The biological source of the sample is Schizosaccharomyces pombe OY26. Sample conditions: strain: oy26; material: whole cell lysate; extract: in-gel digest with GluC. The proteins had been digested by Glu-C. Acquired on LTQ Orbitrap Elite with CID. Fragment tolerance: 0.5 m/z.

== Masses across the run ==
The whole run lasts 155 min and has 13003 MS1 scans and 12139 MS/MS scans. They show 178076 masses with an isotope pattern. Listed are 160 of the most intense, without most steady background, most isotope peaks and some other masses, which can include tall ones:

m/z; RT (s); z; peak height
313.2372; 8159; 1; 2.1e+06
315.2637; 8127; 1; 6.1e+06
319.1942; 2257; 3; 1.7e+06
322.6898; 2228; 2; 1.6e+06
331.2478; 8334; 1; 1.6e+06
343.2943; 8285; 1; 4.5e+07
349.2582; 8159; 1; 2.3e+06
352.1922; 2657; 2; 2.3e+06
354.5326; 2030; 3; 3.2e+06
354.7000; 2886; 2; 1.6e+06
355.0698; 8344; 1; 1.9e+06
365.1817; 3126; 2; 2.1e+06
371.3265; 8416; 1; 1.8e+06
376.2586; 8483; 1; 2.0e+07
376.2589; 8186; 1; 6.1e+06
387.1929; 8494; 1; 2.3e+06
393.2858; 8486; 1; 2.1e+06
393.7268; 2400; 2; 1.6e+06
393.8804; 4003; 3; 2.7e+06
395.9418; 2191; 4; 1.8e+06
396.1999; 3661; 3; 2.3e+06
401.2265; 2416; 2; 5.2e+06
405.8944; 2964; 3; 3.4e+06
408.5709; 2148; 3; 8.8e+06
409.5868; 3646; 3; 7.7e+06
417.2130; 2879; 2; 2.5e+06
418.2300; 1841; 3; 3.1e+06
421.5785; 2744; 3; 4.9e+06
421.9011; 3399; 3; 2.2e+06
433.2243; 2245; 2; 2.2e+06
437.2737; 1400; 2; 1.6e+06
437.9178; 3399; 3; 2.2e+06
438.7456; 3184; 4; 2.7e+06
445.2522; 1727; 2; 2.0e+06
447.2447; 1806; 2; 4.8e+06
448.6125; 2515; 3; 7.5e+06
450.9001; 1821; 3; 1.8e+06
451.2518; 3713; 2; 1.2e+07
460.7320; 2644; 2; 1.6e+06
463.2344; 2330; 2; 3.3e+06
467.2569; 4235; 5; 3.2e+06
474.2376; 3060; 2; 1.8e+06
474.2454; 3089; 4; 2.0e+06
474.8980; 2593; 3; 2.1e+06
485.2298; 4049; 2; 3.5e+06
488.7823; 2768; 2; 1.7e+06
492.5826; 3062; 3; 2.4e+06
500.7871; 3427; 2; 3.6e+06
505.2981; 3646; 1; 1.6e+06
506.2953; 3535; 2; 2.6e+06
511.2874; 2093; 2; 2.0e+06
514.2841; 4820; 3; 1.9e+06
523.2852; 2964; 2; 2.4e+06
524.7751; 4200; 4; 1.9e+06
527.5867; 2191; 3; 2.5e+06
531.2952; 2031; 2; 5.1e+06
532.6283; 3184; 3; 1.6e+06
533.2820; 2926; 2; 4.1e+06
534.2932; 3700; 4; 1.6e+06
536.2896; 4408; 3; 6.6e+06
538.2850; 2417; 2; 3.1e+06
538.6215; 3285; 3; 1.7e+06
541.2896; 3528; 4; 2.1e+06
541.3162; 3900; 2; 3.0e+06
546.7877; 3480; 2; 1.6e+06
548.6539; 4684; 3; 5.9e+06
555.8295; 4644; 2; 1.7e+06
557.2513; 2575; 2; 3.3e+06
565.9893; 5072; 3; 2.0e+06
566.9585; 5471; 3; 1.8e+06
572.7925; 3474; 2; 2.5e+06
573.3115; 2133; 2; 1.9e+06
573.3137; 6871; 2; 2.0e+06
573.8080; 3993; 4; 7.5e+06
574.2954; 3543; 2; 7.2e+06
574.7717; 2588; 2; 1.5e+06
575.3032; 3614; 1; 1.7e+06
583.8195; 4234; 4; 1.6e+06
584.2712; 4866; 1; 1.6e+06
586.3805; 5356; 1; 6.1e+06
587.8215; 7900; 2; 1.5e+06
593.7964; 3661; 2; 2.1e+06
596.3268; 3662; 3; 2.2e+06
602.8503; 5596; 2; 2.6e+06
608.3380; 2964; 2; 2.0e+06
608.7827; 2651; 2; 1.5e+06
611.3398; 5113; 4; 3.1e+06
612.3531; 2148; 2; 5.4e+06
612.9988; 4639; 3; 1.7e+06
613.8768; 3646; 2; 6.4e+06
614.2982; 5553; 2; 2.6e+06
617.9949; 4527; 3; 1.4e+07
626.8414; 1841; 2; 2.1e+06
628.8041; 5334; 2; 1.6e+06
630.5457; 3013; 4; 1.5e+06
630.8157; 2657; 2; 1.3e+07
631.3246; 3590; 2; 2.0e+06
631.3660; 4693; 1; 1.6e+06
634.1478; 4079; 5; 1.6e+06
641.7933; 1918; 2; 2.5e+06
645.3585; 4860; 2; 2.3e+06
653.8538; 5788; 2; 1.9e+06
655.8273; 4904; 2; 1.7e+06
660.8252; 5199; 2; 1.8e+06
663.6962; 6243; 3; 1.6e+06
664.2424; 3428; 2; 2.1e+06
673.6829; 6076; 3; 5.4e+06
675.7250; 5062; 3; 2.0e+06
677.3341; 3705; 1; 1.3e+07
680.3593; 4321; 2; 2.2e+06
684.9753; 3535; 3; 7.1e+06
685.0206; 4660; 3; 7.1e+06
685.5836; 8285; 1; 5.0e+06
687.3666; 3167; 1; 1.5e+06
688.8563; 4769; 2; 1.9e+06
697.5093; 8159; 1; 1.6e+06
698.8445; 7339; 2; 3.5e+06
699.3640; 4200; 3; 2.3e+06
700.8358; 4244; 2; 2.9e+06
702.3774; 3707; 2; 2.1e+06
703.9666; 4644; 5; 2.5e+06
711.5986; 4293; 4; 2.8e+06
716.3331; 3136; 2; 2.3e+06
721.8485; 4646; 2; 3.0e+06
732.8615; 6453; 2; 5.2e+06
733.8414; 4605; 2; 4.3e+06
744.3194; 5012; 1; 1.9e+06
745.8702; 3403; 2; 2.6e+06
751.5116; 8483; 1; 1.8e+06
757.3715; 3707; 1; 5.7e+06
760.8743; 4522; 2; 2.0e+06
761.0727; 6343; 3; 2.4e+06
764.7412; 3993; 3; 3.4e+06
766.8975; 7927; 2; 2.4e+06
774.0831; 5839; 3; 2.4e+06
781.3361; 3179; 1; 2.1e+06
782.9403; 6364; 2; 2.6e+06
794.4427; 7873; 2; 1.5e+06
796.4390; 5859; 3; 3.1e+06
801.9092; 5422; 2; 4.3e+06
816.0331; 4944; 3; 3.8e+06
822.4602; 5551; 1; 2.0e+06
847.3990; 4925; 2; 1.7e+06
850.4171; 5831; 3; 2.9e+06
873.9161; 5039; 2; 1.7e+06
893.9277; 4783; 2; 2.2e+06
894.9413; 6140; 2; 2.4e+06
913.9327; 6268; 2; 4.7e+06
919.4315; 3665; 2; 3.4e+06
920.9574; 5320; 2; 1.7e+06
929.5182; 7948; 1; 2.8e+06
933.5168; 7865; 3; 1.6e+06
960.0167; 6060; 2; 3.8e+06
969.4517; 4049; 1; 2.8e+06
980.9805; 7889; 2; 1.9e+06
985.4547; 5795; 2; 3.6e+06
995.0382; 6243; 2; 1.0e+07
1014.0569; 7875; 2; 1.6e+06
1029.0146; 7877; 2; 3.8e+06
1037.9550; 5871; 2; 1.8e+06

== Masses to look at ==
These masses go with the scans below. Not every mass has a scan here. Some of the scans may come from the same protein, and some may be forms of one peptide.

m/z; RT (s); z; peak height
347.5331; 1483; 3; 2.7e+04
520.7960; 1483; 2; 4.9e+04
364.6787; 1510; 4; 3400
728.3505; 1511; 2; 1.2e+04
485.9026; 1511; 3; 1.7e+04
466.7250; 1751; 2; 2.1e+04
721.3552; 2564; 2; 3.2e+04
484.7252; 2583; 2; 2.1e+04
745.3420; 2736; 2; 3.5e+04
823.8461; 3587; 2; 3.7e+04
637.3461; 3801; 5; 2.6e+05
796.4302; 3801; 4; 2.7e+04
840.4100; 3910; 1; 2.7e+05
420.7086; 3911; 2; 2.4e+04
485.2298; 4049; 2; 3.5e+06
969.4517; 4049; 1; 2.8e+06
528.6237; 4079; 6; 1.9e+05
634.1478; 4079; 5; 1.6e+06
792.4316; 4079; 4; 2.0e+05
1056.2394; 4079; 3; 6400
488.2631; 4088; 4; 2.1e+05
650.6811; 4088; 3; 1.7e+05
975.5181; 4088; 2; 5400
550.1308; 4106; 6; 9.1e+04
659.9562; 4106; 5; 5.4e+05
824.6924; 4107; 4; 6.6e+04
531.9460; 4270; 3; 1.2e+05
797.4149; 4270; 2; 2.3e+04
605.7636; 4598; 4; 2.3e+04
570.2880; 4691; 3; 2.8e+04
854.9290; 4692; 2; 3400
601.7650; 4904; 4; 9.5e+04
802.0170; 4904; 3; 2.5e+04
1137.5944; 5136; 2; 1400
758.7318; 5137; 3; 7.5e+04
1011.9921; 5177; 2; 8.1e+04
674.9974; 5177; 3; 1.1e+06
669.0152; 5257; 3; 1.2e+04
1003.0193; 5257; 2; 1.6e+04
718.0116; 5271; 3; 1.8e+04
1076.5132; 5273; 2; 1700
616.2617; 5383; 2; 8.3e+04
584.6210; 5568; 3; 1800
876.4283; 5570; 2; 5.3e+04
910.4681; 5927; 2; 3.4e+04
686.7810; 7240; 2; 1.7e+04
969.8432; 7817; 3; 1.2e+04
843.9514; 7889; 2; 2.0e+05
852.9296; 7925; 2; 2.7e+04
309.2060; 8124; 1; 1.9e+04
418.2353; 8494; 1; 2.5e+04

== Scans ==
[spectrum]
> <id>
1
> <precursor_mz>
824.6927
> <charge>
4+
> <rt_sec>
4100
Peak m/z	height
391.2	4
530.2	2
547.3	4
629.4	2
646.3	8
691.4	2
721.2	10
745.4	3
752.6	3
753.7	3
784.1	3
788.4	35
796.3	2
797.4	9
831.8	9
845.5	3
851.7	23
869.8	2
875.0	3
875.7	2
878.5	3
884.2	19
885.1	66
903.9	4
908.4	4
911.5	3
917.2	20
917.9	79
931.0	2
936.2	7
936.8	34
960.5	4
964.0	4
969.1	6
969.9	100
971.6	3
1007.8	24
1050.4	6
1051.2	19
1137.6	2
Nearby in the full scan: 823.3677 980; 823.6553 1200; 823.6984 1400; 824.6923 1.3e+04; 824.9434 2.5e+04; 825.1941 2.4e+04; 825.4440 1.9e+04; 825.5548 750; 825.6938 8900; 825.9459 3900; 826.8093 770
Matches:
1. TASAHLKGGAKRVIISAPSKDAPMYVVGVNEE | high, 90%
From: Glyceraldehyde-3-phosphate dehydrogenase 1 (tdh1, P78958)
Fragment assignments: 391.2 y3, 530.2 y5-NH3, 547.3 y5, 646.3 y6, 691.4 b7-H2O, 745.4 y7, 831.8 b17²⁺, 884.2 b26³⁺, 908.4 y8, 917.2 b27³⁺

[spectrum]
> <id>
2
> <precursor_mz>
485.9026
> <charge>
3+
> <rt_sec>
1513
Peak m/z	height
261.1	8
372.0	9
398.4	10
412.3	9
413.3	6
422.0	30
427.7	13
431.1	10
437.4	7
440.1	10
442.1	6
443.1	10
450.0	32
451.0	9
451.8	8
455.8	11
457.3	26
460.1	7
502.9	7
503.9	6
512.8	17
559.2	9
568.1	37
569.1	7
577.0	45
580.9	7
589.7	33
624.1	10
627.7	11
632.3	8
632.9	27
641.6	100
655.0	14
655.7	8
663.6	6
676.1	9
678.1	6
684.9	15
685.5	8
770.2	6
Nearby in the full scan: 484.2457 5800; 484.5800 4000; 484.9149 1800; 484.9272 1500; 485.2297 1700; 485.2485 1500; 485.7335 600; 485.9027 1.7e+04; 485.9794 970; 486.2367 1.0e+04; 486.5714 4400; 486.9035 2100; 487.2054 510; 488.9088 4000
Matches:
1. SSEQNRGGNKHLE | very high, 99%
From: GYF domain-containing protein mpd2 (mpd2, O36025)
Fragment assignments: 261.1 y2, 398.4 y3, 455.8 y8²⁺, 512.8 y9²⁺, 577.0 y10²⁺, 641.6 y11²⁺, 655.0 b12²⁺, 684.9 y12²⁺

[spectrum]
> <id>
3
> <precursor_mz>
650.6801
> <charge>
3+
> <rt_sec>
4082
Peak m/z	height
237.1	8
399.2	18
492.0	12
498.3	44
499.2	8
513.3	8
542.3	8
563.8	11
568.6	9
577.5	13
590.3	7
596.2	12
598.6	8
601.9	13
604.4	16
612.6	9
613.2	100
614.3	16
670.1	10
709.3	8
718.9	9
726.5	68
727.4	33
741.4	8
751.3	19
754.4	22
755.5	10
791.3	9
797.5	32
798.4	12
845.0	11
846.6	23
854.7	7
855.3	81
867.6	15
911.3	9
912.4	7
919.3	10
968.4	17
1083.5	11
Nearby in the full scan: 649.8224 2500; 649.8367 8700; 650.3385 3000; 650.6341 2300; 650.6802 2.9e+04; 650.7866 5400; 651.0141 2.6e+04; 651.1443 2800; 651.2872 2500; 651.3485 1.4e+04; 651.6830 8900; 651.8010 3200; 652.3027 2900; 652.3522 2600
Matches:
1. IKDGKLVIDGNAIDVHNE | very high, 99%
From: Glyceraldehyde-3-phosphate dehydrogenase 1 (tdh1, P78958)
Fragment assignments: 399.2 y3, 492.0 b9²⁺, 498.3 y4, 499.2 y4 M+1, 513.3 y14³⁺, 563.8 b16³⁺, 577.5 b11²⁺, 596.2 y5-NH3, 598.6 y11²⁺, 601.9 b17³⁺, 613.2 y5, 614.3 y5 M+1, 709.3 y6-NH3, 726.5 y6, 727.4 y6 M+1, 754.4 b7, 755.5 b7 M+1, 797.5 y7 or y15²⁺, 845.0 b16²⁺, 855.3 y16²⁺, 867.6 b8, 911.3 y8, 919.3 y17²⁺, 968.4 y9, 1083.5 y10

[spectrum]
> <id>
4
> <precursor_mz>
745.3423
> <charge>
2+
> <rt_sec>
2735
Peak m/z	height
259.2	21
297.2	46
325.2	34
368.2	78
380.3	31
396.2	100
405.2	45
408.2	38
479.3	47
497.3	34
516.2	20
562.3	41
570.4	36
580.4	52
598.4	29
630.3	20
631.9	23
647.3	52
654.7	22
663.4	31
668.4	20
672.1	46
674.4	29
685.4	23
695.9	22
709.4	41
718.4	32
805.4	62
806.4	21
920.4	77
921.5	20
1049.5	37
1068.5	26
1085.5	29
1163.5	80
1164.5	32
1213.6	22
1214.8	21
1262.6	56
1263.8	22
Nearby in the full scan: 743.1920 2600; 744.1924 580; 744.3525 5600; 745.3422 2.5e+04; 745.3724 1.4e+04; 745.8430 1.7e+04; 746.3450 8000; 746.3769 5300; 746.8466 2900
Matches:
1. LNVNEDSANQKEE | very high, 99%
From: GYF domain-containing protein mpd2 (mpd2, O36025)
Fragment assignments: 259.2 y2-H2O, 405.2 y3, 516.2 y4-NH3 or y9-H2O²⁺, 570.4 b5, 598.4 b11-H2O²⁺, 630.3 y5-NH3, 631.9 y11²⁺, 647.3 y5, 668.4 b6-NH3, 672.1 b12²⁺, 685.4 b6, 718.4 y6, 805.4 y7, 806.4 y7 M+1, 920.4 y8, 921.5 y8 M+1, 1049.5 y9, 1068.5 b10-NH3, 1085.5 b10, 1163.5 y10, 1164.5 y10 M+1, 1213.6 b11, 1214.8 b11 M+1, 1262.6 y11, 1263.8 y11 M+1

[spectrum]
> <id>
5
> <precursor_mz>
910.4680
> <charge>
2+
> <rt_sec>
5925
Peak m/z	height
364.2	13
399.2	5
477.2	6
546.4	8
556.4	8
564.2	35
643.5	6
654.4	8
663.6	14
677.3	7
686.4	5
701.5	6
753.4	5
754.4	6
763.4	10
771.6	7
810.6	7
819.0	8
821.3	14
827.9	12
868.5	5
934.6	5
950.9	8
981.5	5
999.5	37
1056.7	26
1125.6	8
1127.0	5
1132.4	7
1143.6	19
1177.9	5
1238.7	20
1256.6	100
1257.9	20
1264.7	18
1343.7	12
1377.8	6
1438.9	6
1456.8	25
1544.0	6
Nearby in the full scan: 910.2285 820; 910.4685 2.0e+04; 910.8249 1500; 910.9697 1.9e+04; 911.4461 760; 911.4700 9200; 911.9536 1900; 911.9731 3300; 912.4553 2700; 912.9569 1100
Matches:
1. SLNQLSKDLGSISLSEE | very high, 99%
From: GYF domain-containing protein mpd2 (mpd2, O36025)
Fragment assignments: 364.2 y3, 477.2 y4, 546.4 y5-H2O, 556.4 b5, 564.2 y5, 643.5 b6, 663.6 b13-H2O²⁺, 677.3 y6, 754.4 b7-NH3, 763.4 b15-H2O²⁺, 771.6 b7, 810.6 y15²⁺, 821.3 y8, 868.5 b8-H2O, 934.6 y9, 981.5 b9-H2O, 999.5 b9, 1056.7 b10, 1125.6 b11-H2O, 1143.6 b11, 1238.7 b12-H2O, 1256.6 b12, 1264.7 y12, 1343.7 b13, 1377.8 y13, 1438.9 b14-H2O, 1456.8 b14, 1544.0 b15

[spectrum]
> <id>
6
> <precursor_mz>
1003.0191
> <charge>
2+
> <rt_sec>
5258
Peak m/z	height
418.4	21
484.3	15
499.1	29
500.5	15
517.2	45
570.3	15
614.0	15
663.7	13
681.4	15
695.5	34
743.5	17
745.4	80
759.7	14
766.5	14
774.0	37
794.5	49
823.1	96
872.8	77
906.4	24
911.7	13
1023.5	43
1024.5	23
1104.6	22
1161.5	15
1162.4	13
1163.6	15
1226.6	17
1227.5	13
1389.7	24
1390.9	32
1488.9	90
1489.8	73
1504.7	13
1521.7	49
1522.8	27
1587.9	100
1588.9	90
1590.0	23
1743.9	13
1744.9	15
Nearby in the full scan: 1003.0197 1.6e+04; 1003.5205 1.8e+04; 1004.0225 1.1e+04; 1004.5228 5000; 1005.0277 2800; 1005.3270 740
Matches:
1. VIISAPSKDAPM[+15.9949]YVVGVNE | high, 95%
From: Glyceraldehyde-3-phosphate dehydrogenase 1 (tdh1, P78958)
Fragment assignments: 418.4 y4, 484.3 b5, 499.1 y5-H2O, 517.2 y5, 614.0 b12²⁺, 695.5 b13²⁺, 745.4 b14²⁺, 794.5 b15²⁺, 823.1 b16²⁺, 872.8 b17²⁺, 911.7 b9, 1023.5 y9, 1024.5 y9 M+1, 1226.6 b12, 1227.5 b12 M+1, 1389.7 b13, 1488.9 b14, 1489.8 b14 M+1, 1504.7 y14-NH3, 1521.7 y14, 1522.8 y14 M+1, 1587.9 b15, 1588.9 b15 M+1, 1743.9 b17, 1744.9 b17 M+1

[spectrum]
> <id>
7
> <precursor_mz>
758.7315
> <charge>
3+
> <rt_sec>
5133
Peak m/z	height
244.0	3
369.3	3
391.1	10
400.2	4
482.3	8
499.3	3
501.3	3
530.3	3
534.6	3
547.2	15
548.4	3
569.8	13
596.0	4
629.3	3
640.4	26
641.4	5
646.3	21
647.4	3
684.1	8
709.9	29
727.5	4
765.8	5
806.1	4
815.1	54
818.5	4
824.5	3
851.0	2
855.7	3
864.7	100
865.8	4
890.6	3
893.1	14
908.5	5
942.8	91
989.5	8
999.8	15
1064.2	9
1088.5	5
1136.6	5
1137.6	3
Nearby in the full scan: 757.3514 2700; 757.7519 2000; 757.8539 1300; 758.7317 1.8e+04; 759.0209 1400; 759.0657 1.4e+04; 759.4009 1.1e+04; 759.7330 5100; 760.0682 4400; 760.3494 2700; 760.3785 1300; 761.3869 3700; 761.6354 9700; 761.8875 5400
Against scan 1, the neutral mass is about 1021.57 Da lighter. Shared peaks include scan 1's y3, y5, y6 and y8.
Matches:
1. RVIISAPSKDAPMYVVGVNEE | very high, 99%
From: Glyceraldehyde-3-phosphate dehydrogenase 1 (tdh1, P78958)
Fragment assignments: 369.3 b3, 391.1 y3, 482.3 b4, 530.3 y5-NH3, 534.6 b10²⁺, 547.2 y5, 548.4 y5 M+1, 569.8 b11²⁺, 640.4 b6, 641.4 b6 M+1, 646.3 y6, 647.4 y6 M+1, 684.1 b13²⁺, 709.9 b20³⁺, 815.1 b15²⁺, 824.5 b8, 864.7 b16²⁺, 893.1 b17²⁺, 908.5 y8, 942.8 b18²⁺, 999.8 b19²⁺, 1064.2 b20²⁺, 1136.6 y10, 1137.6 y10 M+1

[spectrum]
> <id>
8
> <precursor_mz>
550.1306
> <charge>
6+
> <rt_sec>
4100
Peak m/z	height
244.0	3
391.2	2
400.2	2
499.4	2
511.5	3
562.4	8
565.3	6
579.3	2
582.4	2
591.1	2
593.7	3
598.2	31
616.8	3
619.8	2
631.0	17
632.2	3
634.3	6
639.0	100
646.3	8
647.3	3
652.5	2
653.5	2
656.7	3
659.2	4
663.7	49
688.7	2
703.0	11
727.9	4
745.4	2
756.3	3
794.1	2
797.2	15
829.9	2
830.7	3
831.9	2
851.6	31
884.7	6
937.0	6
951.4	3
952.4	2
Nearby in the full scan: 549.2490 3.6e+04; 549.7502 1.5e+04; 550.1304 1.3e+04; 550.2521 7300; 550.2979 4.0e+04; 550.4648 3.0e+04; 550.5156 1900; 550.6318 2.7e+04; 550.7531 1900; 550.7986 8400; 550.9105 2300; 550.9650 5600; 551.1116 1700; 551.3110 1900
Same neutral mass as scan 1, at another charge and at about the same time. Shared peaks include scan 1's y3, y6 and y7.
Matches:
1. TASAHLKGGAKRVIISAPSKDAPMYVVGVNEE | high, 90%
From: Glyceraldehyde-3-phosphate dehydrogenase 1 (tdh1, P78958)
Fragment assignments: 391.2 y3, 646.3 y6, 647.3 y6 M+1, 745.4 y7, 797.2 b24³⁺, 851.6 b25³⁺

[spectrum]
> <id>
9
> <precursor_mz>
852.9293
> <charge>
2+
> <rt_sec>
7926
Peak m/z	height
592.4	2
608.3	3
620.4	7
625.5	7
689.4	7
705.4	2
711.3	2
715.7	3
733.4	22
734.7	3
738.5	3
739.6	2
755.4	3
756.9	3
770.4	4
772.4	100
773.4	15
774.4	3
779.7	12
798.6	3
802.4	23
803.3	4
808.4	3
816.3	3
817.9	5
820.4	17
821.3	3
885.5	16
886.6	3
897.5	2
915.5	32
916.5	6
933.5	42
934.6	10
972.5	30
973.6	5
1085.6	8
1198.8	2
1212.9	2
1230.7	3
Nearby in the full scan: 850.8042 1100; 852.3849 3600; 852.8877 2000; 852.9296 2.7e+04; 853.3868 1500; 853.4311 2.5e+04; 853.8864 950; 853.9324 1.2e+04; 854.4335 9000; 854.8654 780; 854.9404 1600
Matches:
1. FLDMLLSLPAENNVE | high, 90%
From: GYF domain-containing protein mpd2 (mpd2, O36025)
Fragment assignments: 592.4 a5, 620.4 b5, 705.4 a6, 733.4 b6, 755.4 y7-NH3, 772.4 y7, 773.4 y7 M+1, 802.4 b7-H2O, 803.3 b7-H2O M+1, 820.4 b7, 821.3 b7 M+1, 885.5 y8, 886.6 y8 M+1, 915.5 b8-H2O, 916.5 b8-H2O M+1, 933.5 b8, 934.6 b8 M+1, 972.5 y9, 973.6 y9 M+1, 1085.6 y10, 1198.8 y11, 1230.7 b11

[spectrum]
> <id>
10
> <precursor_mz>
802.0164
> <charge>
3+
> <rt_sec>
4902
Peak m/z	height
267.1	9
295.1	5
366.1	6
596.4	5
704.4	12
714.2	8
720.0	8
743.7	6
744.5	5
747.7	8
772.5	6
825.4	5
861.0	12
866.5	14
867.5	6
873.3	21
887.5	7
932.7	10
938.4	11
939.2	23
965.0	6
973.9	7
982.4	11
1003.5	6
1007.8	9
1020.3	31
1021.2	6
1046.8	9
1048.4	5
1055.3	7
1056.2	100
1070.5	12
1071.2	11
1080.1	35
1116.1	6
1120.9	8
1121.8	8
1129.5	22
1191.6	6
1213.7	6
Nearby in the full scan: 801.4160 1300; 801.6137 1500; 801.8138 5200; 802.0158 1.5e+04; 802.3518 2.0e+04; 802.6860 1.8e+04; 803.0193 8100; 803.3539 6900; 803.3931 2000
Matches:
1. YMAYMFKYDSTHGRFDGSVE | very high, 99%
From: Glyceraldehyde-3-phosphate dehydrogenase 1 (tdh1, P78958)
Fragment assignments: 267.1 a2, 295.1 b2, 366.1 b3, 596.4 y11²⁺, 866.5 y8, 867.5 y8 M+1, 873.3 y15²⁺, 938.4 y16²⁺, 1003.5 y9, 1007.8 b16²⁺, 1020.3 y17²⁺, 1046.8 y18-H2O²⁺ or y18-NH3²⁺, 1070.5 b18-H2O²⁺ or a8, 1120.9 y19²⁺, 1129.5 b19²⁺, 1191.6 y11, 1213.7 b9

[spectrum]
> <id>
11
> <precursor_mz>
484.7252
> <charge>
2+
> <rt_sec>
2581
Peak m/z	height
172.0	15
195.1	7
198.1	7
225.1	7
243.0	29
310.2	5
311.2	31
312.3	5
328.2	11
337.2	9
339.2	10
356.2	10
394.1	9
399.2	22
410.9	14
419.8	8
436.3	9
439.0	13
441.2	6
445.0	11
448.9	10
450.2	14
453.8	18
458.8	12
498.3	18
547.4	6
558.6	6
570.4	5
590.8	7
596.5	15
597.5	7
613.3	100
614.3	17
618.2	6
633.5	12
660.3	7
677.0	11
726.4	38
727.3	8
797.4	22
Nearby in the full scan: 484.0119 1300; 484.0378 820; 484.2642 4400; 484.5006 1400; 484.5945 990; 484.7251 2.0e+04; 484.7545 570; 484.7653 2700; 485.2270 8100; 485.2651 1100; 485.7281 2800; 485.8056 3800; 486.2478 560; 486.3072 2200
Against scan 3, this peptide measures about 981.58 Da lighter. Shared peaks include scan 3's y3, y4, y5 and y6.
Matches:
1. GNAIDVHNE | very high, 99%
From: Glyceraldehyde-3-phosphate dehydrogenase 1 (tdh1, P78958)
Fragment assignments: 172.0 b2, 225.1 b3-H2O, 243.0 b3, 328.2 a4, 339.2 b4-NH3, 356.2 b4, 399.2 y3, 498.3 y4, 570.4 b6, 613.3 y5, 614.3 y5 M+1, 726.4 y6, 727.3 y6 M+1, 797.4 y7

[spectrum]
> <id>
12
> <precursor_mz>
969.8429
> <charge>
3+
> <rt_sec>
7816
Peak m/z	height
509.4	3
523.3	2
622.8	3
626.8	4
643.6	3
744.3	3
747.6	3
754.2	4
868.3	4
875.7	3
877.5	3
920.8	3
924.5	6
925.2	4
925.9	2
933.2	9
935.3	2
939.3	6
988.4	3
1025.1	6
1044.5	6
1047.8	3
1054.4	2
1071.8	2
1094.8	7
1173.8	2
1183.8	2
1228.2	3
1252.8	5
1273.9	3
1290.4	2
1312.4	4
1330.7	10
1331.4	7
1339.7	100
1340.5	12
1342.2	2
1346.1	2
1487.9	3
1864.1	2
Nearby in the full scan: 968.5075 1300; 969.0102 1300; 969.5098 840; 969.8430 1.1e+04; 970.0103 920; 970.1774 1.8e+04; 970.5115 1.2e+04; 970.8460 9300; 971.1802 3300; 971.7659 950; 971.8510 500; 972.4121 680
Matches: unidentified

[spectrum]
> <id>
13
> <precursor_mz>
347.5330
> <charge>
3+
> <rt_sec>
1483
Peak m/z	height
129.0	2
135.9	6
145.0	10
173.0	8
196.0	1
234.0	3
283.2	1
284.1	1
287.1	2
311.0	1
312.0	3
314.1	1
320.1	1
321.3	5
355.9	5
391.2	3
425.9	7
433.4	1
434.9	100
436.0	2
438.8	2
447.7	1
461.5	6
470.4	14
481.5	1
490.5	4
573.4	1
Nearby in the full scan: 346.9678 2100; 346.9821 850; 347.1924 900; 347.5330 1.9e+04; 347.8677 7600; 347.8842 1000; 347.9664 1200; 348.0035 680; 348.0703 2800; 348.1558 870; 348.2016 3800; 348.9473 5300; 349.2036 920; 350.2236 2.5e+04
Matches:
1. TASAHLKGGAK | very high, 99%
From: Glyceraldehyde-3-phosphate dehydrogenase 1 (tdh1, P78958) (or a close relative)
Fragment assignments: 145.0 a2, 173.0 b2, 355.9 y7²⁺, 391.2 y8²⁺, 425.9 y9-H2O²⁺, 434.9 y9²⁺, 461.5 y10-H2O²⁺, 470.4 y10²⁺

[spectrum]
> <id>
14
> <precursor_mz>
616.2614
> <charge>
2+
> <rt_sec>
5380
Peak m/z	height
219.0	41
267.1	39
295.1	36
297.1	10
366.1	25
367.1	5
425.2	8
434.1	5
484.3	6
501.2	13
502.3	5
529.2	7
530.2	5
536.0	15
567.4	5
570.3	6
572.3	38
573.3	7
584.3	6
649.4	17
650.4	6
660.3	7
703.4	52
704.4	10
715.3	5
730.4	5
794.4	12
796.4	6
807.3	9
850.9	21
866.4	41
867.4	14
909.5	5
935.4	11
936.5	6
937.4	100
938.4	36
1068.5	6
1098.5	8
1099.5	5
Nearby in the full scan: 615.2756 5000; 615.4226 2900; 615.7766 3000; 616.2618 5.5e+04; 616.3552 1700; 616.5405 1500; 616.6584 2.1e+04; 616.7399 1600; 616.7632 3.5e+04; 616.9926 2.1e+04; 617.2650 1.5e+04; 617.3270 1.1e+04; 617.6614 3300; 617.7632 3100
Matches:
1. YMAYMFKYD | very high, 99%
From: Glyceraldehyde-3-phosphate dehydrogenase 1 (tdh1, P78958) (or a close relative)
Fragment assignments: 267.1 a2, 295.1 b2, 297.1 y2, 366.1 b3, 367.1 b3 M+1, 425.2 y3, 501.2 a4, 529.2 b4, 572.3 y4, 573.3 y4 M+1, 660.3 b5, 703.4 y5, 704.4 y5 M+1, 807.3 b6, 866.4 y6, 867.4 y6 M+1, 935.4 b7, 936.5 b7 M+1, 937.4 y7, 938.4 y7 M+1, 1068.5 y8, 1098.5 b8, 1099.5 b8 M+1

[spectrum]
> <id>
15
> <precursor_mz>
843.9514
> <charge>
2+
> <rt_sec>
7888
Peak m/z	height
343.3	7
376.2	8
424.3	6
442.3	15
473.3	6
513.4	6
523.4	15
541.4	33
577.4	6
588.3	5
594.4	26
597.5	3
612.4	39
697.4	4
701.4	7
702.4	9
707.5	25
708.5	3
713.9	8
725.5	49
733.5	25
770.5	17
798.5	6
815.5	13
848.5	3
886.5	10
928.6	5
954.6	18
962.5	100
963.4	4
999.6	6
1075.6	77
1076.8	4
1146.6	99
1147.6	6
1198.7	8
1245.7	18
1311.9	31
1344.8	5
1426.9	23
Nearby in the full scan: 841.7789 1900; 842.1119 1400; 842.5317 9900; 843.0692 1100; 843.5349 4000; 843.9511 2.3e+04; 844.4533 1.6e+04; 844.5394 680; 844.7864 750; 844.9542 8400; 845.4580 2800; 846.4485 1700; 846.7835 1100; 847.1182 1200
Matches:
1. TIQVVAINDPFIDLE | very high, 99%
From: Glyceraldehyde-3-phosphate dehydrogenase 1 (tdh1, P78958)
Fragment assignments: 343.3 b3, 376.2 y3, 424.3 b4-H2O, 442.3 b4, 513.4 a5, 523.4 b5-H2O, 541.4 b5, 594.4 b6-H2O, 612.4 b6, 697.4 a7, 707.5 b7-H2O, 725.5 b7, 733.5 y6, 848.5 y7, 954.6 b9, 962.5 y8, 963.4 y8 M+1, 1075.6 y9, 1076.8 y9 M+1, 1146.6 y10, 1147.6 y10 M+1, 1198.7 b11, 1245.7 y11, 1311.9 b12, 1344.8 y12, 1426.9 b13

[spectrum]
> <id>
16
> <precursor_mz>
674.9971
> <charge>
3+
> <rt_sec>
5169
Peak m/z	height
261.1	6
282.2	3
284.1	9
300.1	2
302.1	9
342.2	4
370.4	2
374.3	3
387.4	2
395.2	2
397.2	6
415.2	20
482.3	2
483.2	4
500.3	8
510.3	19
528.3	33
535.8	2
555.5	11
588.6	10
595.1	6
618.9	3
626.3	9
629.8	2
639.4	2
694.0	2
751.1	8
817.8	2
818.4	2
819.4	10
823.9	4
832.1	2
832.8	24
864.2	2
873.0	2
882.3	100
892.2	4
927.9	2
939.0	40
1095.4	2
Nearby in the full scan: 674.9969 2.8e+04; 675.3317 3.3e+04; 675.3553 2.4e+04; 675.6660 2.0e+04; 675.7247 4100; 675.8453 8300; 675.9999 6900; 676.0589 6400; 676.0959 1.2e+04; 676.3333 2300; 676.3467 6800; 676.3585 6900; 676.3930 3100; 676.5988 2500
Matches:
1. RDPADIKWSTSGADYVIE | high, 90%
From: Glyceraldehyde-3-phosphate dehydrogenase 1 (tdh1, P78958)
Fragment assignments: 261.1 y2, 342.2 y3-H2O, 555.5 b15³⁺ or b5, 588.6 b16³⁺, 626.3 b17³⁺, 751.1 b14²⁺, 832.8 b15²⁺, 882.3 b16²⁺

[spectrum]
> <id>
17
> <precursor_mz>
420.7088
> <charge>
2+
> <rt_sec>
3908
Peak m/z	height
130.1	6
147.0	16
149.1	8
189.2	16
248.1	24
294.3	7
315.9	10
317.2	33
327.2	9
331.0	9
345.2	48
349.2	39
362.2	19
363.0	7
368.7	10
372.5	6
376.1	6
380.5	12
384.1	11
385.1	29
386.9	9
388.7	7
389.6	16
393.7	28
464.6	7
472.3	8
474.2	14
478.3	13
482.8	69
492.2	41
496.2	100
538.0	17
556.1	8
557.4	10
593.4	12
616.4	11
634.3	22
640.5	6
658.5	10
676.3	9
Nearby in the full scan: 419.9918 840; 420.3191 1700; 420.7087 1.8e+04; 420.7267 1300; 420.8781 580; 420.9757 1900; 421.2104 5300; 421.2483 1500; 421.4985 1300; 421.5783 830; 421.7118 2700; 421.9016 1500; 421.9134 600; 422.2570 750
Matches:
1. STGVFTTQ | very high, 99%
From: Glyceraldehyde-3-phosphate dehydrogenase 1 (tdh1, P78958)
Fragment assignments: 130.1 y1-NH3, 147.0 y1, 189.2 b2, 248.1 y2, 327.2 b4-H2O, 345.2 b4, 349.2 y3, 474.2 b5-H2O, 492.2 b5, 496.2 y4, 593.4 b6, 634.3 y6-H2O, 676.3 b7-H2O

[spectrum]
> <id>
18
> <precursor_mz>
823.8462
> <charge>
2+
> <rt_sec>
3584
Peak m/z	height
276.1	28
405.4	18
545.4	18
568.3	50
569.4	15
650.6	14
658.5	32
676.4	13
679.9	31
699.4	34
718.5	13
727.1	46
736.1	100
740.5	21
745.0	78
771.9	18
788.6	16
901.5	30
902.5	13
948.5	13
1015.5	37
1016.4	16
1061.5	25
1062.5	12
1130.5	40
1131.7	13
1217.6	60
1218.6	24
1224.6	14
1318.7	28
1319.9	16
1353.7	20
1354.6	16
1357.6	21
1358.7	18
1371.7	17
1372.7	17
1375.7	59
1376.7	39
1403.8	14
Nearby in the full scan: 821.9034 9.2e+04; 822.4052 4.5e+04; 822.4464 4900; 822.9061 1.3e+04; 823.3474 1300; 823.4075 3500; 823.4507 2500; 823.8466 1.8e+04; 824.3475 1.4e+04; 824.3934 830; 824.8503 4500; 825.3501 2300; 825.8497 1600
Matches:
1. SALGTSDNSDMYEKE | very high, 99%
From: GYF domain-containing protein mpd2 (mpd2, O36025)
Fragment assignments: 276.1 y2, 405.4 y3, 568.3 y4, 569.4 y4 M+1, 699.4 y5, 718.5 a8, 745.0 y13²⁺, 901.5 y7, 902.5 y7 M+1, 948.5 b10, 1015.5 y8, 1016.4 y8 M+1, 1061.5 b11-H2O, 1130.5 y9, 1131.7 y9 M+1, 1217.6 y10, 1218.6 y10 M+1, 1224.6 b12-H2O, 1318.7 y11, 1319.9 y11 M+1, 1353.7 b13-H2O, 1357.6 y12-H2O, 1358.7 y12-H2O M+1, 1371.7 b13, 1372.7 b13 M+1, 1375.7 y12, 1376.7 y12 M+1

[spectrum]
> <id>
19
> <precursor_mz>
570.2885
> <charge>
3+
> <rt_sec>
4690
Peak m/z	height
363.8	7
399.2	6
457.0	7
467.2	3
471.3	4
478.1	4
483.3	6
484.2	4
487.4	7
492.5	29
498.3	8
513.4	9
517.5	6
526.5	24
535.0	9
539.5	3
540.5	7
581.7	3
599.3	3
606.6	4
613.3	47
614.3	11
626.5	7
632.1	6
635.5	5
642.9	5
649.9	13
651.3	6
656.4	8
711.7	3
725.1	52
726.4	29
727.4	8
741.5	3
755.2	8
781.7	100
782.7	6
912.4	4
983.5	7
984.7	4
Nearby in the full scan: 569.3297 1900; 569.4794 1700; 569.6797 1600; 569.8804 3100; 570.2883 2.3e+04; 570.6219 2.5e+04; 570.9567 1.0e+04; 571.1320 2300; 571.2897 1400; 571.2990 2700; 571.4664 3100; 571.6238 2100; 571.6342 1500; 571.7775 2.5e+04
Relative to scan 3, this peptide measures about 241.17 Da lighter. Shared peaks include that scan's y3, y4, y5 and y6. Moved by the same mass: that scan's b7 to 513.4 (b5 here), b8 to 626.5 (b6 here).
Matches:
1. DGKLVIDGNAIDVHNE | very high, 99%
From: Glyceraldehyde-3-phosphate dehydrogenase 1 (tdh1, P78958)
Fragment assignments: 363.8 y6²⁺, 399.2 y3, 492.5 b10²⁺, 498.3 y4, 513.4 b5, 613.3 y5, 614.3 y5 M+1, 626.5 b6, 726.4 y6, 727.4 y6 M+1, 741.5 b7, 781.7 b15²⁺, 983.5 b10, 984.7 b10 M+1

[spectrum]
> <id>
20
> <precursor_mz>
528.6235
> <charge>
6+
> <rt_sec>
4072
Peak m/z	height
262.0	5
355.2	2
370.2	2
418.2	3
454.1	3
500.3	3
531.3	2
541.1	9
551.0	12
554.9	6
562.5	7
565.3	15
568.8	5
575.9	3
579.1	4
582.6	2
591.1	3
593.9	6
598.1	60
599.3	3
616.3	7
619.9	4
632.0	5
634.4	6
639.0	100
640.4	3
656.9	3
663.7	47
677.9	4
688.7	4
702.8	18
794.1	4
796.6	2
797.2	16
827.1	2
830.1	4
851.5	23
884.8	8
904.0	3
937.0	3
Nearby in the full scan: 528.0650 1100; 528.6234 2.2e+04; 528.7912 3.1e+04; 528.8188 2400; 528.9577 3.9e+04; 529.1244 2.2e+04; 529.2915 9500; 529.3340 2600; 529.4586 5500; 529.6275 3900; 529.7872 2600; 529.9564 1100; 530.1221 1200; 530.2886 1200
Against scan 8, this peptide measures about 129.04 Da lighter. The peaks in common include scan 8's b24³⁺ and b25³⁺. Shifted by that mass: that scan's y3 to 262.0 (y2 here), y7 to 616.3 (y6 here).
Matches:
1. TASAHLKGGAKRVIISAPSKDAPMYVVGVNE | high, 90%
From: Glyceraldehyde-3-phosphate dehydrogenase 1 (tdh1, P78958)
Fragment assignments: 262.0 y2, 418.2 y4, 500.3 y5-NH3, 616.3 y6, 797.2 b24³⁺, 851.5 b25³⁺

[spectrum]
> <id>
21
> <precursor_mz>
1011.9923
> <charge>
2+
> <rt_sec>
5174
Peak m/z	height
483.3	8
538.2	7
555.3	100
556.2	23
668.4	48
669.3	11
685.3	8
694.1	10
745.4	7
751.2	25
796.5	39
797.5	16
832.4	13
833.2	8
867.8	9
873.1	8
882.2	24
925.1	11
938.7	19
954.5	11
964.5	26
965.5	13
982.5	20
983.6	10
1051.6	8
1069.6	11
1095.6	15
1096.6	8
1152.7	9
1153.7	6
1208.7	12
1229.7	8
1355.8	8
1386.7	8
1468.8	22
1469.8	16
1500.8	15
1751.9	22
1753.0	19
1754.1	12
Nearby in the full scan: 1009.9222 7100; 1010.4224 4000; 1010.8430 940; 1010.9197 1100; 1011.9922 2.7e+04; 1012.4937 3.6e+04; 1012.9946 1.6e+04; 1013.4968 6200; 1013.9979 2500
Same neutral mass as scan 16, at another charge and at about the same time. The peaks in common include scan 16's b14²⁺, b15²⁺ and b16²⁺.
Matches:
1. RDPADIKWSTSGADYVIE | very high, 99%
From: Glyceraldehyde-3-phosphate dehydrogenase 1 (tdh1, P78958)
Fragment assignments: 538.2 b5-NH3, 555.3 b5, 556.2 b5 M+1, 668.4 b6, 669.3 b6 M+1, 751.2 b14²⁺, 796.5 b7, 797.5 b7 M+1, 832.4 b15²⁺, 882.2 b16²⁺, 925.1 y17-H2O²⁺, 938.7 b17²⁺, 954.5 y9, 964.5 b8-H2O, 982.5 b8, 983.6 b8 M+1, 1051.6 b9-H2O, 1069.6 b9, 1152.7 b10-H2O, 1229.7 a11, 1355.8 y12, 1468.8 y13, 1469.8 y13 M+1, 1500.8 b14, 1751.9 y16, 1753.0 y16 M+1

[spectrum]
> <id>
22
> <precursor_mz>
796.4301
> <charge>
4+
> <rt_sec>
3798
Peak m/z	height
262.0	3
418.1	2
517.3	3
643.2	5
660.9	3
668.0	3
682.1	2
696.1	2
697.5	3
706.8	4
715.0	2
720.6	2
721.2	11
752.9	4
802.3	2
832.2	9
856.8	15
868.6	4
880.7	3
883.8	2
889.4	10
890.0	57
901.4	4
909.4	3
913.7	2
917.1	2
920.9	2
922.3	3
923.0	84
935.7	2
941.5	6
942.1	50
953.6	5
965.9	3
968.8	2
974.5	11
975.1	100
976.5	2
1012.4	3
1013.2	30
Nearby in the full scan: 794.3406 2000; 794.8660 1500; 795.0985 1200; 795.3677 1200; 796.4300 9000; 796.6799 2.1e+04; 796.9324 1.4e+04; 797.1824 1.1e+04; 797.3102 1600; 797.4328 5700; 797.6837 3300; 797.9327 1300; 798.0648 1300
Compared with scan 20, this peptide measures about 15.99 Da heavier. The peaks in common include that scan's y2 and y4. Shifted by that mass, divided by the ion's charge: that scan's b25³⁺ to 856.8.
Matches:
1. TASAHLKGGAKRVIISAPSKDAPM[+15.9949]YVVGVNE | very high, 98%
From: Glyceraldehyde-3-phosphate dehydrogenase 1 (tdh1, P78958)
Fragment assignments: 262.0 y2, 418.1 y4, 517.3 y5, 696.1 b14²⁺, 721.2 y20³⁺ or b22³⁺, 856.8 b25³⁺, 889.4 b26³⁺, 909.4 y8-NH3, 953.6 y18²⁺, 974.5 b29³⁺

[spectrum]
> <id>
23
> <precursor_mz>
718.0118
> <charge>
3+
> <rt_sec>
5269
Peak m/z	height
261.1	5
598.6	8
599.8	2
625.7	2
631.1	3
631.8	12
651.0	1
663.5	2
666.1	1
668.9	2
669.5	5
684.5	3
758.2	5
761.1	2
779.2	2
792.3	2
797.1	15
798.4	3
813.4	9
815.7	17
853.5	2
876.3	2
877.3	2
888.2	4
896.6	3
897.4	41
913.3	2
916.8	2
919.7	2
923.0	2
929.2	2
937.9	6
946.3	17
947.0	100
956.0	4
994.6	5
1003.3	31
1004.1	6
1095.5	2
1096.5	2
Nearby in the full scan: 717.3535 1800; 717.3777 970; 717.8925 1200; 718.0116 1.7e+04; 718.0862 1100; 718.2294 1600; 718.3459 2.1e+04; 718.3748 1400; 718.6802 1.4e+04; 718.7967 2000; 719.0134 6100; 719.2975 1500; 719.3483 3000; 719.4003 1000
Relative to scan 21, this peptide measures about 129.04 Da heavier. Shifted by that mass, divided by the ion's charge: that scan's b5 to 684.5 (b6 here), b6 to 797.1 (b7 here), b14²⁺ to 815.7 (b15²⁺ here), b15²⁺ to 897.4 (b16²⁺ here), b16²⁺ to 946.3 (b17²⁺ here).
Matches:
1. ERDPADIKWSTSGADYVIE | very high, 99%
From: Glyceraldehyde-3-phosphate dehydrogenase 1 (tdh1, P78958)
Fragment assignments: 261.1 y2, 631.8 b17³⁺, 684.5 b6, 758.2 b14²⁺, 797.1 b7, 815.7 b15²⁺, 897.4 b16²⁺, 946.3 b17²⁺, 1003.3 b18²⁺

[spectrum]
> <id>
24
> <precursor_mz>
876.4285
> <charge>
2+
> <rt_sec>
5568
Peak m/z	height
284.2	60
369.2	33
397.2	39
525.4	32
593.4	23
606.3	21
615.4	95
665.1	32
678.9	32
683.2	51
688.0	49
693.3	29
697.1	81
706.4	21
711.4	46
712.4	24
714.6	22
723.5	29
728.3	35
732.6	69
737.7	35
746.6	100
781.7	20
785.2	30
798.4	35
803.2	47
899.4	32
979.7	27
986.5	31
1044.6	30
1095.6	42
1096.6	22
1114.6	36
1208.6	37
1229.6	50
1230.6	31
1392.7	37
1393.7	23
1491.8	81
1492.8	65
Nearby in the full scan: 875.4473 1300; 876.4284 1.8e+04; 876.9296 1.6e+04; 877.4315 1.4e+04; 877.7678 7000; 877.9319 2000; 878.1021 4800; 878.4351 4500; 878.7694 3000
Relative to scan 16, this peptide measures about 271.13 Da lighter. Shifted by that mass, divided by the ion's charge: that scan's b14²⁺ to 615.4 (b12²⁺ here), b15²⁺ to 697.1 (b13²⁺ here), b16²⁺ to 746.6 (b14²⁺ here).
Matches:
1. PADIKWSTSGADYVIE | very high, 99%
From: Glyceraldehyde-3-phosphate dehydrogenase 1 (tdh1, P78958)
Fragment assignments: 284.2 b3, 369.2 a4, 397.2 b4, 525.4 b5, 615.4 b12²⁺, 693.3 b6-H2O, 697.1 b13²⁺, 711.4 b6, 712.4 b6 M+1, 746.6 b14²⁺, 798.4 b7, 803.2 b15²⁺, 899.4 b8, 986.5 b9, 1114.6 b11, 1229.6 b12, 1230.6 b12 M+1, 1392.7 b13, 1393.7 b13 M+1, 1491.8 b14, 1492.8 b14 M+1

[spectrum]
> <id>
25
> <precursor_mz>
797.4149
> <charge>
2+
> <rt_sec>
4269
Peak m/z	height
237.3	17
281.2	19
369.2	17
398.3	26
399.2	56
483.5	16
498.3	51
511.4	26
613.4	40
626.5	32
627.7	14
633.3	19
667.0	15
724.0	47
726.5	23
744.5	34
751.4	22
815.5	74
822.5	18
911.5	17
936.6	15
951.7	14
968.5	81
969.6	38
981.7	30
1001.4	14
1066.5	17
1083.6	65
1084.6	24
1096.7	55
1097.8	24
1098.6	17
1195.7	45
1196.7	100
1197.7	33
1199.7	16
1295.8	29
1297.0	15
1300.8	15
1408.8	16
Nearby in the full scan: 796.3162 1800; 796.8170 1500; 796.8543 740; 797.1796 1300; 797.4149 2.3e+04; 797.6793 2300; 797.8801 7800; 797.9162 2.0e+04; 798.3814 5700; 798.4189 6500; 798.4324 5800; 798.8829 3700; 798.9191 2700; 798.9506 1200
Against scan 19, this peptide measures about 115.03 Da lighter. The peaks in common include that scan's y3, y4, y5 and y6. Moved by the same mass, divided by the ion's charge: that scan's b5 to 398.3 (b4 here), b6 to 511.4 (b5 here), b7 to 626.5 (b6 here), b15²⁺ to 724.0 (b14²⁺ here).
Matches:
1. GKLVIDGNAIDVHNE | very high, 99%
From: Glyceraldehyde-3-phosphate dehydrogenase 1 (tdh1, P78958)
Fragment assignments: 281.2 b3-H2O, 398.3 b4, 399.2 y3, 483.5 a5, 498.3 y4, 511.4 b5, 613.4 y5, 626.5 b6, 667.0 b13²⁺, 724.0 b14²⁺, 726.5 y6, 911.5 y8, 968.5 y9, 969.6 y9 M+1, 981.7 b10, 1066.5 y10-NH3, 1083.6 y10, 1084.6 y10 M+1, 1096.7 b11, 1097.8 b11 M+1, 1195.7 b12, 1196.7 y11, 1197.7 y11 M+1, 1295.8 y12, 1408.8 y13

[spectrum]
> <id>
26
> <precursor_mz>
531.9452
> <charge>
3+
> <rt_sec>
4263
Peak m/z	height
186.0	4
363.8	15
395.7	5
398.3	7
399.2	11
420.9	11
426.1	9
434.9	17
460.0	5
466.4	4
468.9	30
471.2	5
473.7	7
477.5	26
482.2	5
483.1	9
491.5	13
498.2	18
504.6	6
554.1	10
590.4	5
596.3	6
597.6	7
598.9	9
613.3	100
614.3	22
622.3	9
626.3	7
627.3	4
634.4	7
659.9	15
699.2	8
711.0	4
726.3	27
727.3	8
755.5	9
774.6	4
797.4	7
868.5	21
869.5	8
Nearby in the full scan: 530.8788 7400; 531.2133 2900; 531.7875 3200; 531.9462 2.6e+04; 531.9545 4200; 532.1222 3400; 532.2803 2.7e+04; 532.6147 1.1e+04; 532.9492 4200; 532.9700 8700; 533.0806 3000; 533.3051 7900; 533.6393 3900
Same neutral mass as scan 25, in a different charge state and at about the same time. Shared peaks include that scan's b4, b6, y4, y5 and y6.
Matches:
1. GKLVIDGNAIDVHNE | very high, 99%
From: Glyceraldehyde-3-phosphate dehydrogenase 1 (tdh1, P78958)
Fragment assignments: 186.0 b2, 363.8 y6²⁺, 398.3 b4, 434.9 b9²⁺, 483.1 b14³⁺ or b10-NH3²⁺, 491.5 b10²⁺, 498.2 y4, 596.3 y5-NH3, 613.3 y5, 614.3 y5 M+1, 626.3 b6, 726.3 y6, 727.3 y6 M+1, 868.5 b9, 869.5 b9 M+1

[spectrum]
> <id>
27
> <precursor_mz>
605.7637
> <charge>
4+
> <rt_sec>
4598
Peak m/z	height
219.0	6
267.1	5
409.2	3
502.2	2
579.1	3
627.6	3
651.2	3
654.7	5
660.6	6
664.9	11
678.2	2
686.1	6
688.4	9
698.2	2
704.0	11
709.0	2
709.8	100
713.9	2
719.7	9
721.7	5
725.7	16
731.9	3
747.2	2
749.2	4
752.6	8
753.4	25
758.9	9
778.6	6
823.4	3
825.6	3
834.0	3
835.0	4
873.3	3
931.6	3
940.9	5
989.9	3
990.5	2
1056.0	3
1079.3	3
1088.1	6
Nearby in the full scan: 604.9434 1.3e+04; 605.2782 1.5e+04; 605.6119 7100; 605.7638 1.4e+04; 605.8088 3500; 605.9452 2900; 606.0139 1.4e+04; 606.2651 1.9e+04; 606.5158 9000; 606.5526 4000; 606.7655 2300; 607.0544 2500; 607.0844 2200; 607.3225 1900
Matches:
1. YMAYM[+15.9949]FKYDSTHGRFDGSVE | low, 50%
2. YM[+15.9949]AYMFKYDSTHGRFDGSVE | low, 40%
Localization is not certain.
From: Glyceraldehyde-3-phosphate dehydrogenase 1 (tdh1, P78958)
Fragment assignments for the leading candidate: 267.1 a2, 502.2 y9²⁺, 709.8 b11²⁺, 719.7 b18-H2O³⁺ or b18-NH3³⁺, 725.7 b18³⁺, 752.6 b19-H2O³⁺, 753.4 y19³⁺, 823.4 b6

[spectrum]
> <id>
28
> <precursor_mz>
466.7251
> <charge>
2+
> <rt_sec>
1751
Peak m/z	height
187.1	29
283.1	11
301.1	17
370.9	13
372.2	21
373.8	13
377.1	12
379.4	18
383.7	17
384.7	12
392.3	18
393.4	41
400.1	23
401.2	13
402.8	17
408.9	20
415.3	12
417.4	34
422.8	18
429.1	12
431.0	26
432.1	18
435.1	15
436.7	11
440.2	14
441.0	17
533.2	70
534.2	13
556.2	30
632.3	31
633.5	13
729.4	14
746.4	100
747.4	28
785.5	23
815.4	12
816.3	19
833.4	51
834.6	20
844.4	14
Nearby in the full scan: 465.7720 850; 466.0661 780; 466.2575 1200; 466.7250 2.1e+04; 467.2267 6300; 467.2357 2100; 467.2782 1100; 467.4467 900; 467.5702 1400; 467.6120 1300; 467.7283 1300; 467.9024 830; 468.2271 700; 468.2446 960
Matches:
1. VSNVRNDE | very high, 99%
From: GYF domain-containing protein mpd2 (mpd2, O36025)
Fragment assignments: 187.1 b2, 283.1 b3-H2O, 301.1 b3, 372.2 a4, 373.8 y6²⁺, 377.1 y3, 393.4 b7²⁺, 400.1 b4, 417.4 y7²⁺, 533.2 y4, 534.2 y4 M+1, 556.2 b5, 632.3 y5, 633.5 y5 M+1, 746.4 y6, 747.4 y6 M+1, 785.5 b7, 815.4 y7-H2O, 816.3 y7-NH3, 833.4 y7

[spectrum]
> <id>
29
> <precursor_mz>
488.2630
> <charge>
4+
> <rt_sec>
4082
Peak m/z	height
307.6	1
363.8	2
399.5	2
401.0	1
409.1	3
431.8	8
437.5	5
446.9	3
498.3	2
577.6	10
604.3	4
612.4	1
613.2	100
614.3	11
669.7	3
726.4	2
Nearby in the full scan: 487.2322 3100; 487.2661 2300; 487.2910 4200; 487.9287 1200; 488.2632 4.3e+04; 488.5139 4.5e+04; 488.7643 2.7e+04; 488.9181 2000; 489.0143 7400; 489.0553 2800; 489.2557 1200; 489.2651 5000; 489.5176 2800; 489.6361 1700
Matches:
1. IKDGKLVIDGNAIDVHNE | high, 90%
From: Glyceraldehyde-3-phosphate dehydrogenase 1 (tdh1, P78958)
Fragment assignments: 409.1 b12³⁺, 446.9 b13³⁺, 498.3 y4, 577.6 b11²⁺, 613.2 y5 or b12²⁺, 669.7 b13²⁺

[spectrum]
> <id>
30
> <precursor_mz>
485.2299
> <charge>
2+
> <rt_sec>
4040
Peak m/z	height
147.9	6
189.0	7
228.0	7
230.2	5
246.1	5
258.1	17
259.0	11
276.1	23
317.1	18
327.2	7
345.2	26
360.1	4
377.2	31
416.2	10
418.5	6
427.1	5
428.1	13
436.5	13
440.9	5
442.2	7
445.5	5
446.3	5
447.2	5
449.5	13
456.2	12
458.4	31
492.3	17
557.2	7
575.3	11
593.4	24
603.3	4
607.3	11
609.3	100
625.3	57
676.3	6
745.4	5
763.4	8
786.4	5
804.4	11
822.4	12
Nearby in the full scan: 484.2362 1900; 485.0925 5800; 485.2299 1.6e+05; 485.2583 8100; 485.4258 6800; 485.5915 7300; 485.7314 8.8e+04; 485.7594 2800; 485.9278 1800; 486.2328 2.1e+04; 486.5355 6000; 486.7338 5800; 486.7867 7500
Compared with scan 17, the neutral mass is about 129.04 Da heavier. The peaks in common include scan 17's b2, b4, b5 and b6. Shifted by that mass: that scan's y1 to 276.1 (y2 here), y2 to 377.2 (y3 here), y4 to 625.3 (y5 here).
Matches:
1. STGVFTTQE | very high, 99%
From: Glyceraldehyde-3-phosphate dehydrogenase 1 (tdh1, P78958)
Fragment assignments: 147.9 y1, 189.0 b2, 228.0 b3-H2O, 246.1 b3, 258.1 y2-H2O, 276.1 y2, 317.1 a4, 327.2 b4-H2O, 345.2 b4, 360.1 y3-NH3, 377.2 y3, 492.3 b5, 575.3 b6-H2O, 593.4 b6, 607.3 y5-H2O, 625.3 y5, 676.3 b7-H2O, 763.4 y7-H2O, 804.4 b8-H2O, 822.4 b8

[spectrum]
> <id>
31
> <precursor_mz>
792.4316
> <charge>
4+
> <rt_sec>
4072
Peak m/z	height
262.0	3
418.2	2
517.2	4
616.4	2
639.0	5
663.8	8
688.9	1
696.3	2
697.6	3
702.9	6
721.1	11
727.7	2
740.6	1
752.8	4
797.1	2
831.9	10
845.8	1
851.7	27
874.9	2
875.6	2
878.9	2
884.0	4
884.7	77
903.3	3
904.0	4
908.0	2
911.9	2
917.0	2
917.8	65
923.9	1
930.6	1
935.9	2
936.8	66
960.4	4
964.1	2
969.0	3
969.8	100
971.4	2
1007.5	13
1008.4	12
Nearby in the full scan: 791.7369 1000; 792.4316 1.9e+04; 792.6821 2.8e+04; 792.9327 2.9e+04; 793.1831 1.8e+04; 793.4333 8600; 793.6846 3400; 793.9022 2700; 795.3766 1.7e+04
Against scan 1, this peptide measures about 129.04 Da lighter. The peaks in common include that scan's b17²⁺. Moved by the same mass: that scan's y3 to 262.0 (y2 here), y6 to 517.2 (y5 here).
Matches:
1. TASAHLKGGAKRVIISAPSKDAPMYVVGVNE | high, 90%
From: Glyceraldehyde-3-phosphate dehydrogenase 1 (tdh1, P78958)
Fragment assignments: 262.0 y2, 517.2 y5, 721.1 b22³⁺, 831.9 b17²⁺, 1007.5 y9

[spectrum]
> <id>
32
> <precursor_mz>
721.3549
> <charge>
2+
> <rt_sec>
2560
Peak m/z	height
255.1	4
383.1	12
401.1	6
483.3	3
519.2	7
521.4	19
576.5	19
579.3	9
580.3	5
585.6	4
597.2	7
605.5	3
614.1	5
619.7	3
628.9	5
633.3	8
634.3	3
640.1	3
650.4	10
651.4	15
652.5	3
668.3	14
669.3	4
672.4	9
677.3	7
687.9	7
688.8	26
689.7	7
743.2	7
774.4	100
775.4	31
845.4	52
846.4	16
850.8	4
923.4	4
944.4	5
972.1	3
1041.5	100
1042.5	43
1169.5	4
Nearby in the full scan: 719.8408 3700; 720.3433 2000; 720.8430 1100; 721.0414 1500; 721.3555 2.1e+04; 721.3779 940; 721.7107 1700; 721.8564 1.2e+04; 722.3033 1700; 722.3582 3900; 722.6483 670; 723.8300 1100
Matches:
1. NASQPVAPSASQRE | very high, 99%
From: GYF domain-containing protein mpd2 (mpd2, O36025)
Fragment assignments: 255.1 b3-H2O, 383.1 b4-H2O, 401.1 b4, 519.2 y4, 521.4 y10²⁺, 576.5 y11-H2O²⁺, 579.3 b6-H2O, 597.2 b6, 619.7 y12-H2O²⁺, 628.9 y12²⁺, 650.4 b7-H2O, 651.4 b7-NH3, 652.5 b7-NH3 M+1, 668.3 b7, 669.3 b7 M+1, 677.3 y6, 774.4 y7, 775.4 y7 M+1, 845.4 y8, 846.4 y8 M+1, 923.4 b10, 944.4 y9, 1041.5 y10, 1042.5 y10 M+1, 1169.5 y11

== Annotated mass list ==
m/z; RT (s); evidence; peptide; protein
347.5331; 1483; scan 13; TASAHLKGGAK; tdh1 (or a close relative)
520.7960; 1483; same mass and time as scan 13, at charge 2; TASAHLKGGAK; tdh1 (or a close relative)
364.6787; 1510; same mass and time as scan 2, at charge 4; SSEQNRGGNKHLE; mpd2
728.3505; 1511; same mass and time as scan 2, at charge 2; SSEQNRGGNKHLE; mpd2
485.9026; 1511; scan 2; SSEQNRGGNKHLE; mpd2
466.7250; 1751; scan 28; VSNVRNDE; mpd2
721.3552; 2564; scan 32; NASQPVAPSASQRE; mpd2
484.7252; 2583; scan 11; GNAIDVHNE; tdh1
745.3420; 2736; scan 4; LNVNEDSANQKEE; mpd2
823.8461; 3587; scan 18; SALGTSDNSDMYEKE; mpd2
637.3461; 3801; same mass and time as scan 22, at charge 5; TASAHLKGGAKRVIISAPSKDAPM[+15.9949]YVVGVNE; tdh1
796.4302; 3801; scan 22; TASAHLKGGAKRVIISAPSKDAPM[+15.9949]YVVGVNE; tdh1
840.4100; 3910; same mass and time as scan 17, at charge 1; STGVFTTQ; tdh1
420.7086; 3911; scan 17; STGVFTTQ; tdh1
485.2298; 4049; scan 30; STGVFTTQE; tdh1
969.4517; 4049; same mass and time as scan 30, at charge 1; STGVFTTQE; tdh1
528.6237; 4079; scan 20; TASAHLKGGAKRVIISAPSKDAPMYVVGVNE; tdh1
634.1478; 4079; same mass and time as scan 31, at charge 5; TASAHLKGGAKRVIISAPSKDAPMYVVGVNE; tdh1
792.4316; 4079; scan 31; TASAHLKGGAKRVIISAPSKDAPMYVVGVNE; tdh1
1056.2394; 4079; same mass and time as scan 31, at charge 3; TASAHLKGGAKRVIISAPSKDAPMYVVGVNE; tdh1
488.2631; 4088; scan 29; IKDGKLVIDGNAIDVHNE; tdh1
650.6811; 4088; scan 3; IKDGKLVIDGNAIDVHNE; tdh1
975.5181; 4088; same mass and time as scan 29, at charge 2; IKDGKLVIDGNAIDVHNE; tdh1
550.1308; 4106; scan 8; TASAHLKGGAKRVIISAPSKDAPMYVVGVNEE; tdh1
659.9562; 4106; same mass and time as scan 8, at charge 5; TASAHLKGGAKRVIISAPSKDAPMYVVGVNEE; tdh1
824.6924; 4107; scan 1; TASAHLKGGAKRVIISAPSKDAPMYVVGVNEE; tdh1
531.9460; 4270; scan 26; GKLVIDGNAIDVHNE; tdh1
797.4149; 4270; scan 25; GKLVIDGNAIDVHNE; tdh1
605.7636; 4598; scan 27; YMAYM[+15.9949]FKYDSTHGRFDGSVE (site uncertain); tdh1
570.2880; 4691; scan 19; DGKLVIDGNAIDVHNE; tdh1
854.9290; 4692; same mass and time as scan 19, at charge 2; DGKLVIDGNAIDVHNE; tdh1
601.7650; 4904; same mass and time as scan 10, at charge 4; YMAYMFKYDSTHGRFDGSVE; tdh1
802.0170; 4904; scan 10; YMAYMFKYDSTHGRFDGSVE; tdh1
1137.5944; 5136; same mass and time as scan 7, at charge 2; RVIISAPSKDAPMYVVGVNEE; tdh1
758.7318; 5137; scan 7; RVIISAPSKDAPMYVVGVNEE; tdh1
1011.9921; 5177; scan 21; RDPADIKWSTSGADYVIE; tdh1
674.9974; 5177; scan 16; RDPADIKWSTSGADYVIE; tdh1
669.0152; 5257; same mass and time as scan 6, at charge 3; VIISAPSKDAPM[+15.9949]YVVGVNE; tdh1
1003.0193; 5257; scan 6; VIISAPSKDAPM[+15.9949]YVVGVNE; tdh1
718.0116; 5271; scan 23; ERDPADIKWSTSGADYVIE; tdh1
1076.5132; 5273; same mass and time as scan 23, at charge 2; ERDPADIKWSTSGADYVIE; tdh1
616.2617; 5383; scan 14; YMAYMFKYD; tdh1 (or a close relative)
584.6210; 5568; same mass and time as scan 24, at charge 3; PADIKWSTSGADYVIE; tdh1
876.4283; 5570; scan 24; PADIKWSTSGADYVIE; tdh1
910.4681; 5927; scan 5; SLNQLSKDLGSISLSEE; mpd2
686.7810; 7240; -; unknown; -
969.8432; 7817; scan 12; unknown; -
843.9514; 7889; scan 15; TIQVVAINDPFIDLE; tdh1
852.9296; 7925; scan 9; FLDMLLSLPAENNVE; mpd2
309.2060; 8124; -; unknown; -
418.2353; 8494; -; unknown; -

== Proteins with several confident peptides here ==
- Scans 1, 3, 6, 7, 8, 10, 11, 13, 14, 15, 16, 17, 19, 20, 21, 22, 23, 24, 25, 26, 27, 29, 30 and 31: 17 peptides of Glyceraldehyde-3-phosphate dehydrogenase 1 (tdh1, P78958). These scans cover residues 27-138 of its 336 residues. 2 of the peptides could also come from a close relative.
- Scans 2, 4, 5, 9, 18, 28 and 32: 7 peptides of GYF domain-containing protein mpd2 (mpd2, O36025). These scans cover residues 338-351, 477-489, 497-504, 526-553, 562-578 and 892-906 of its 992 residues.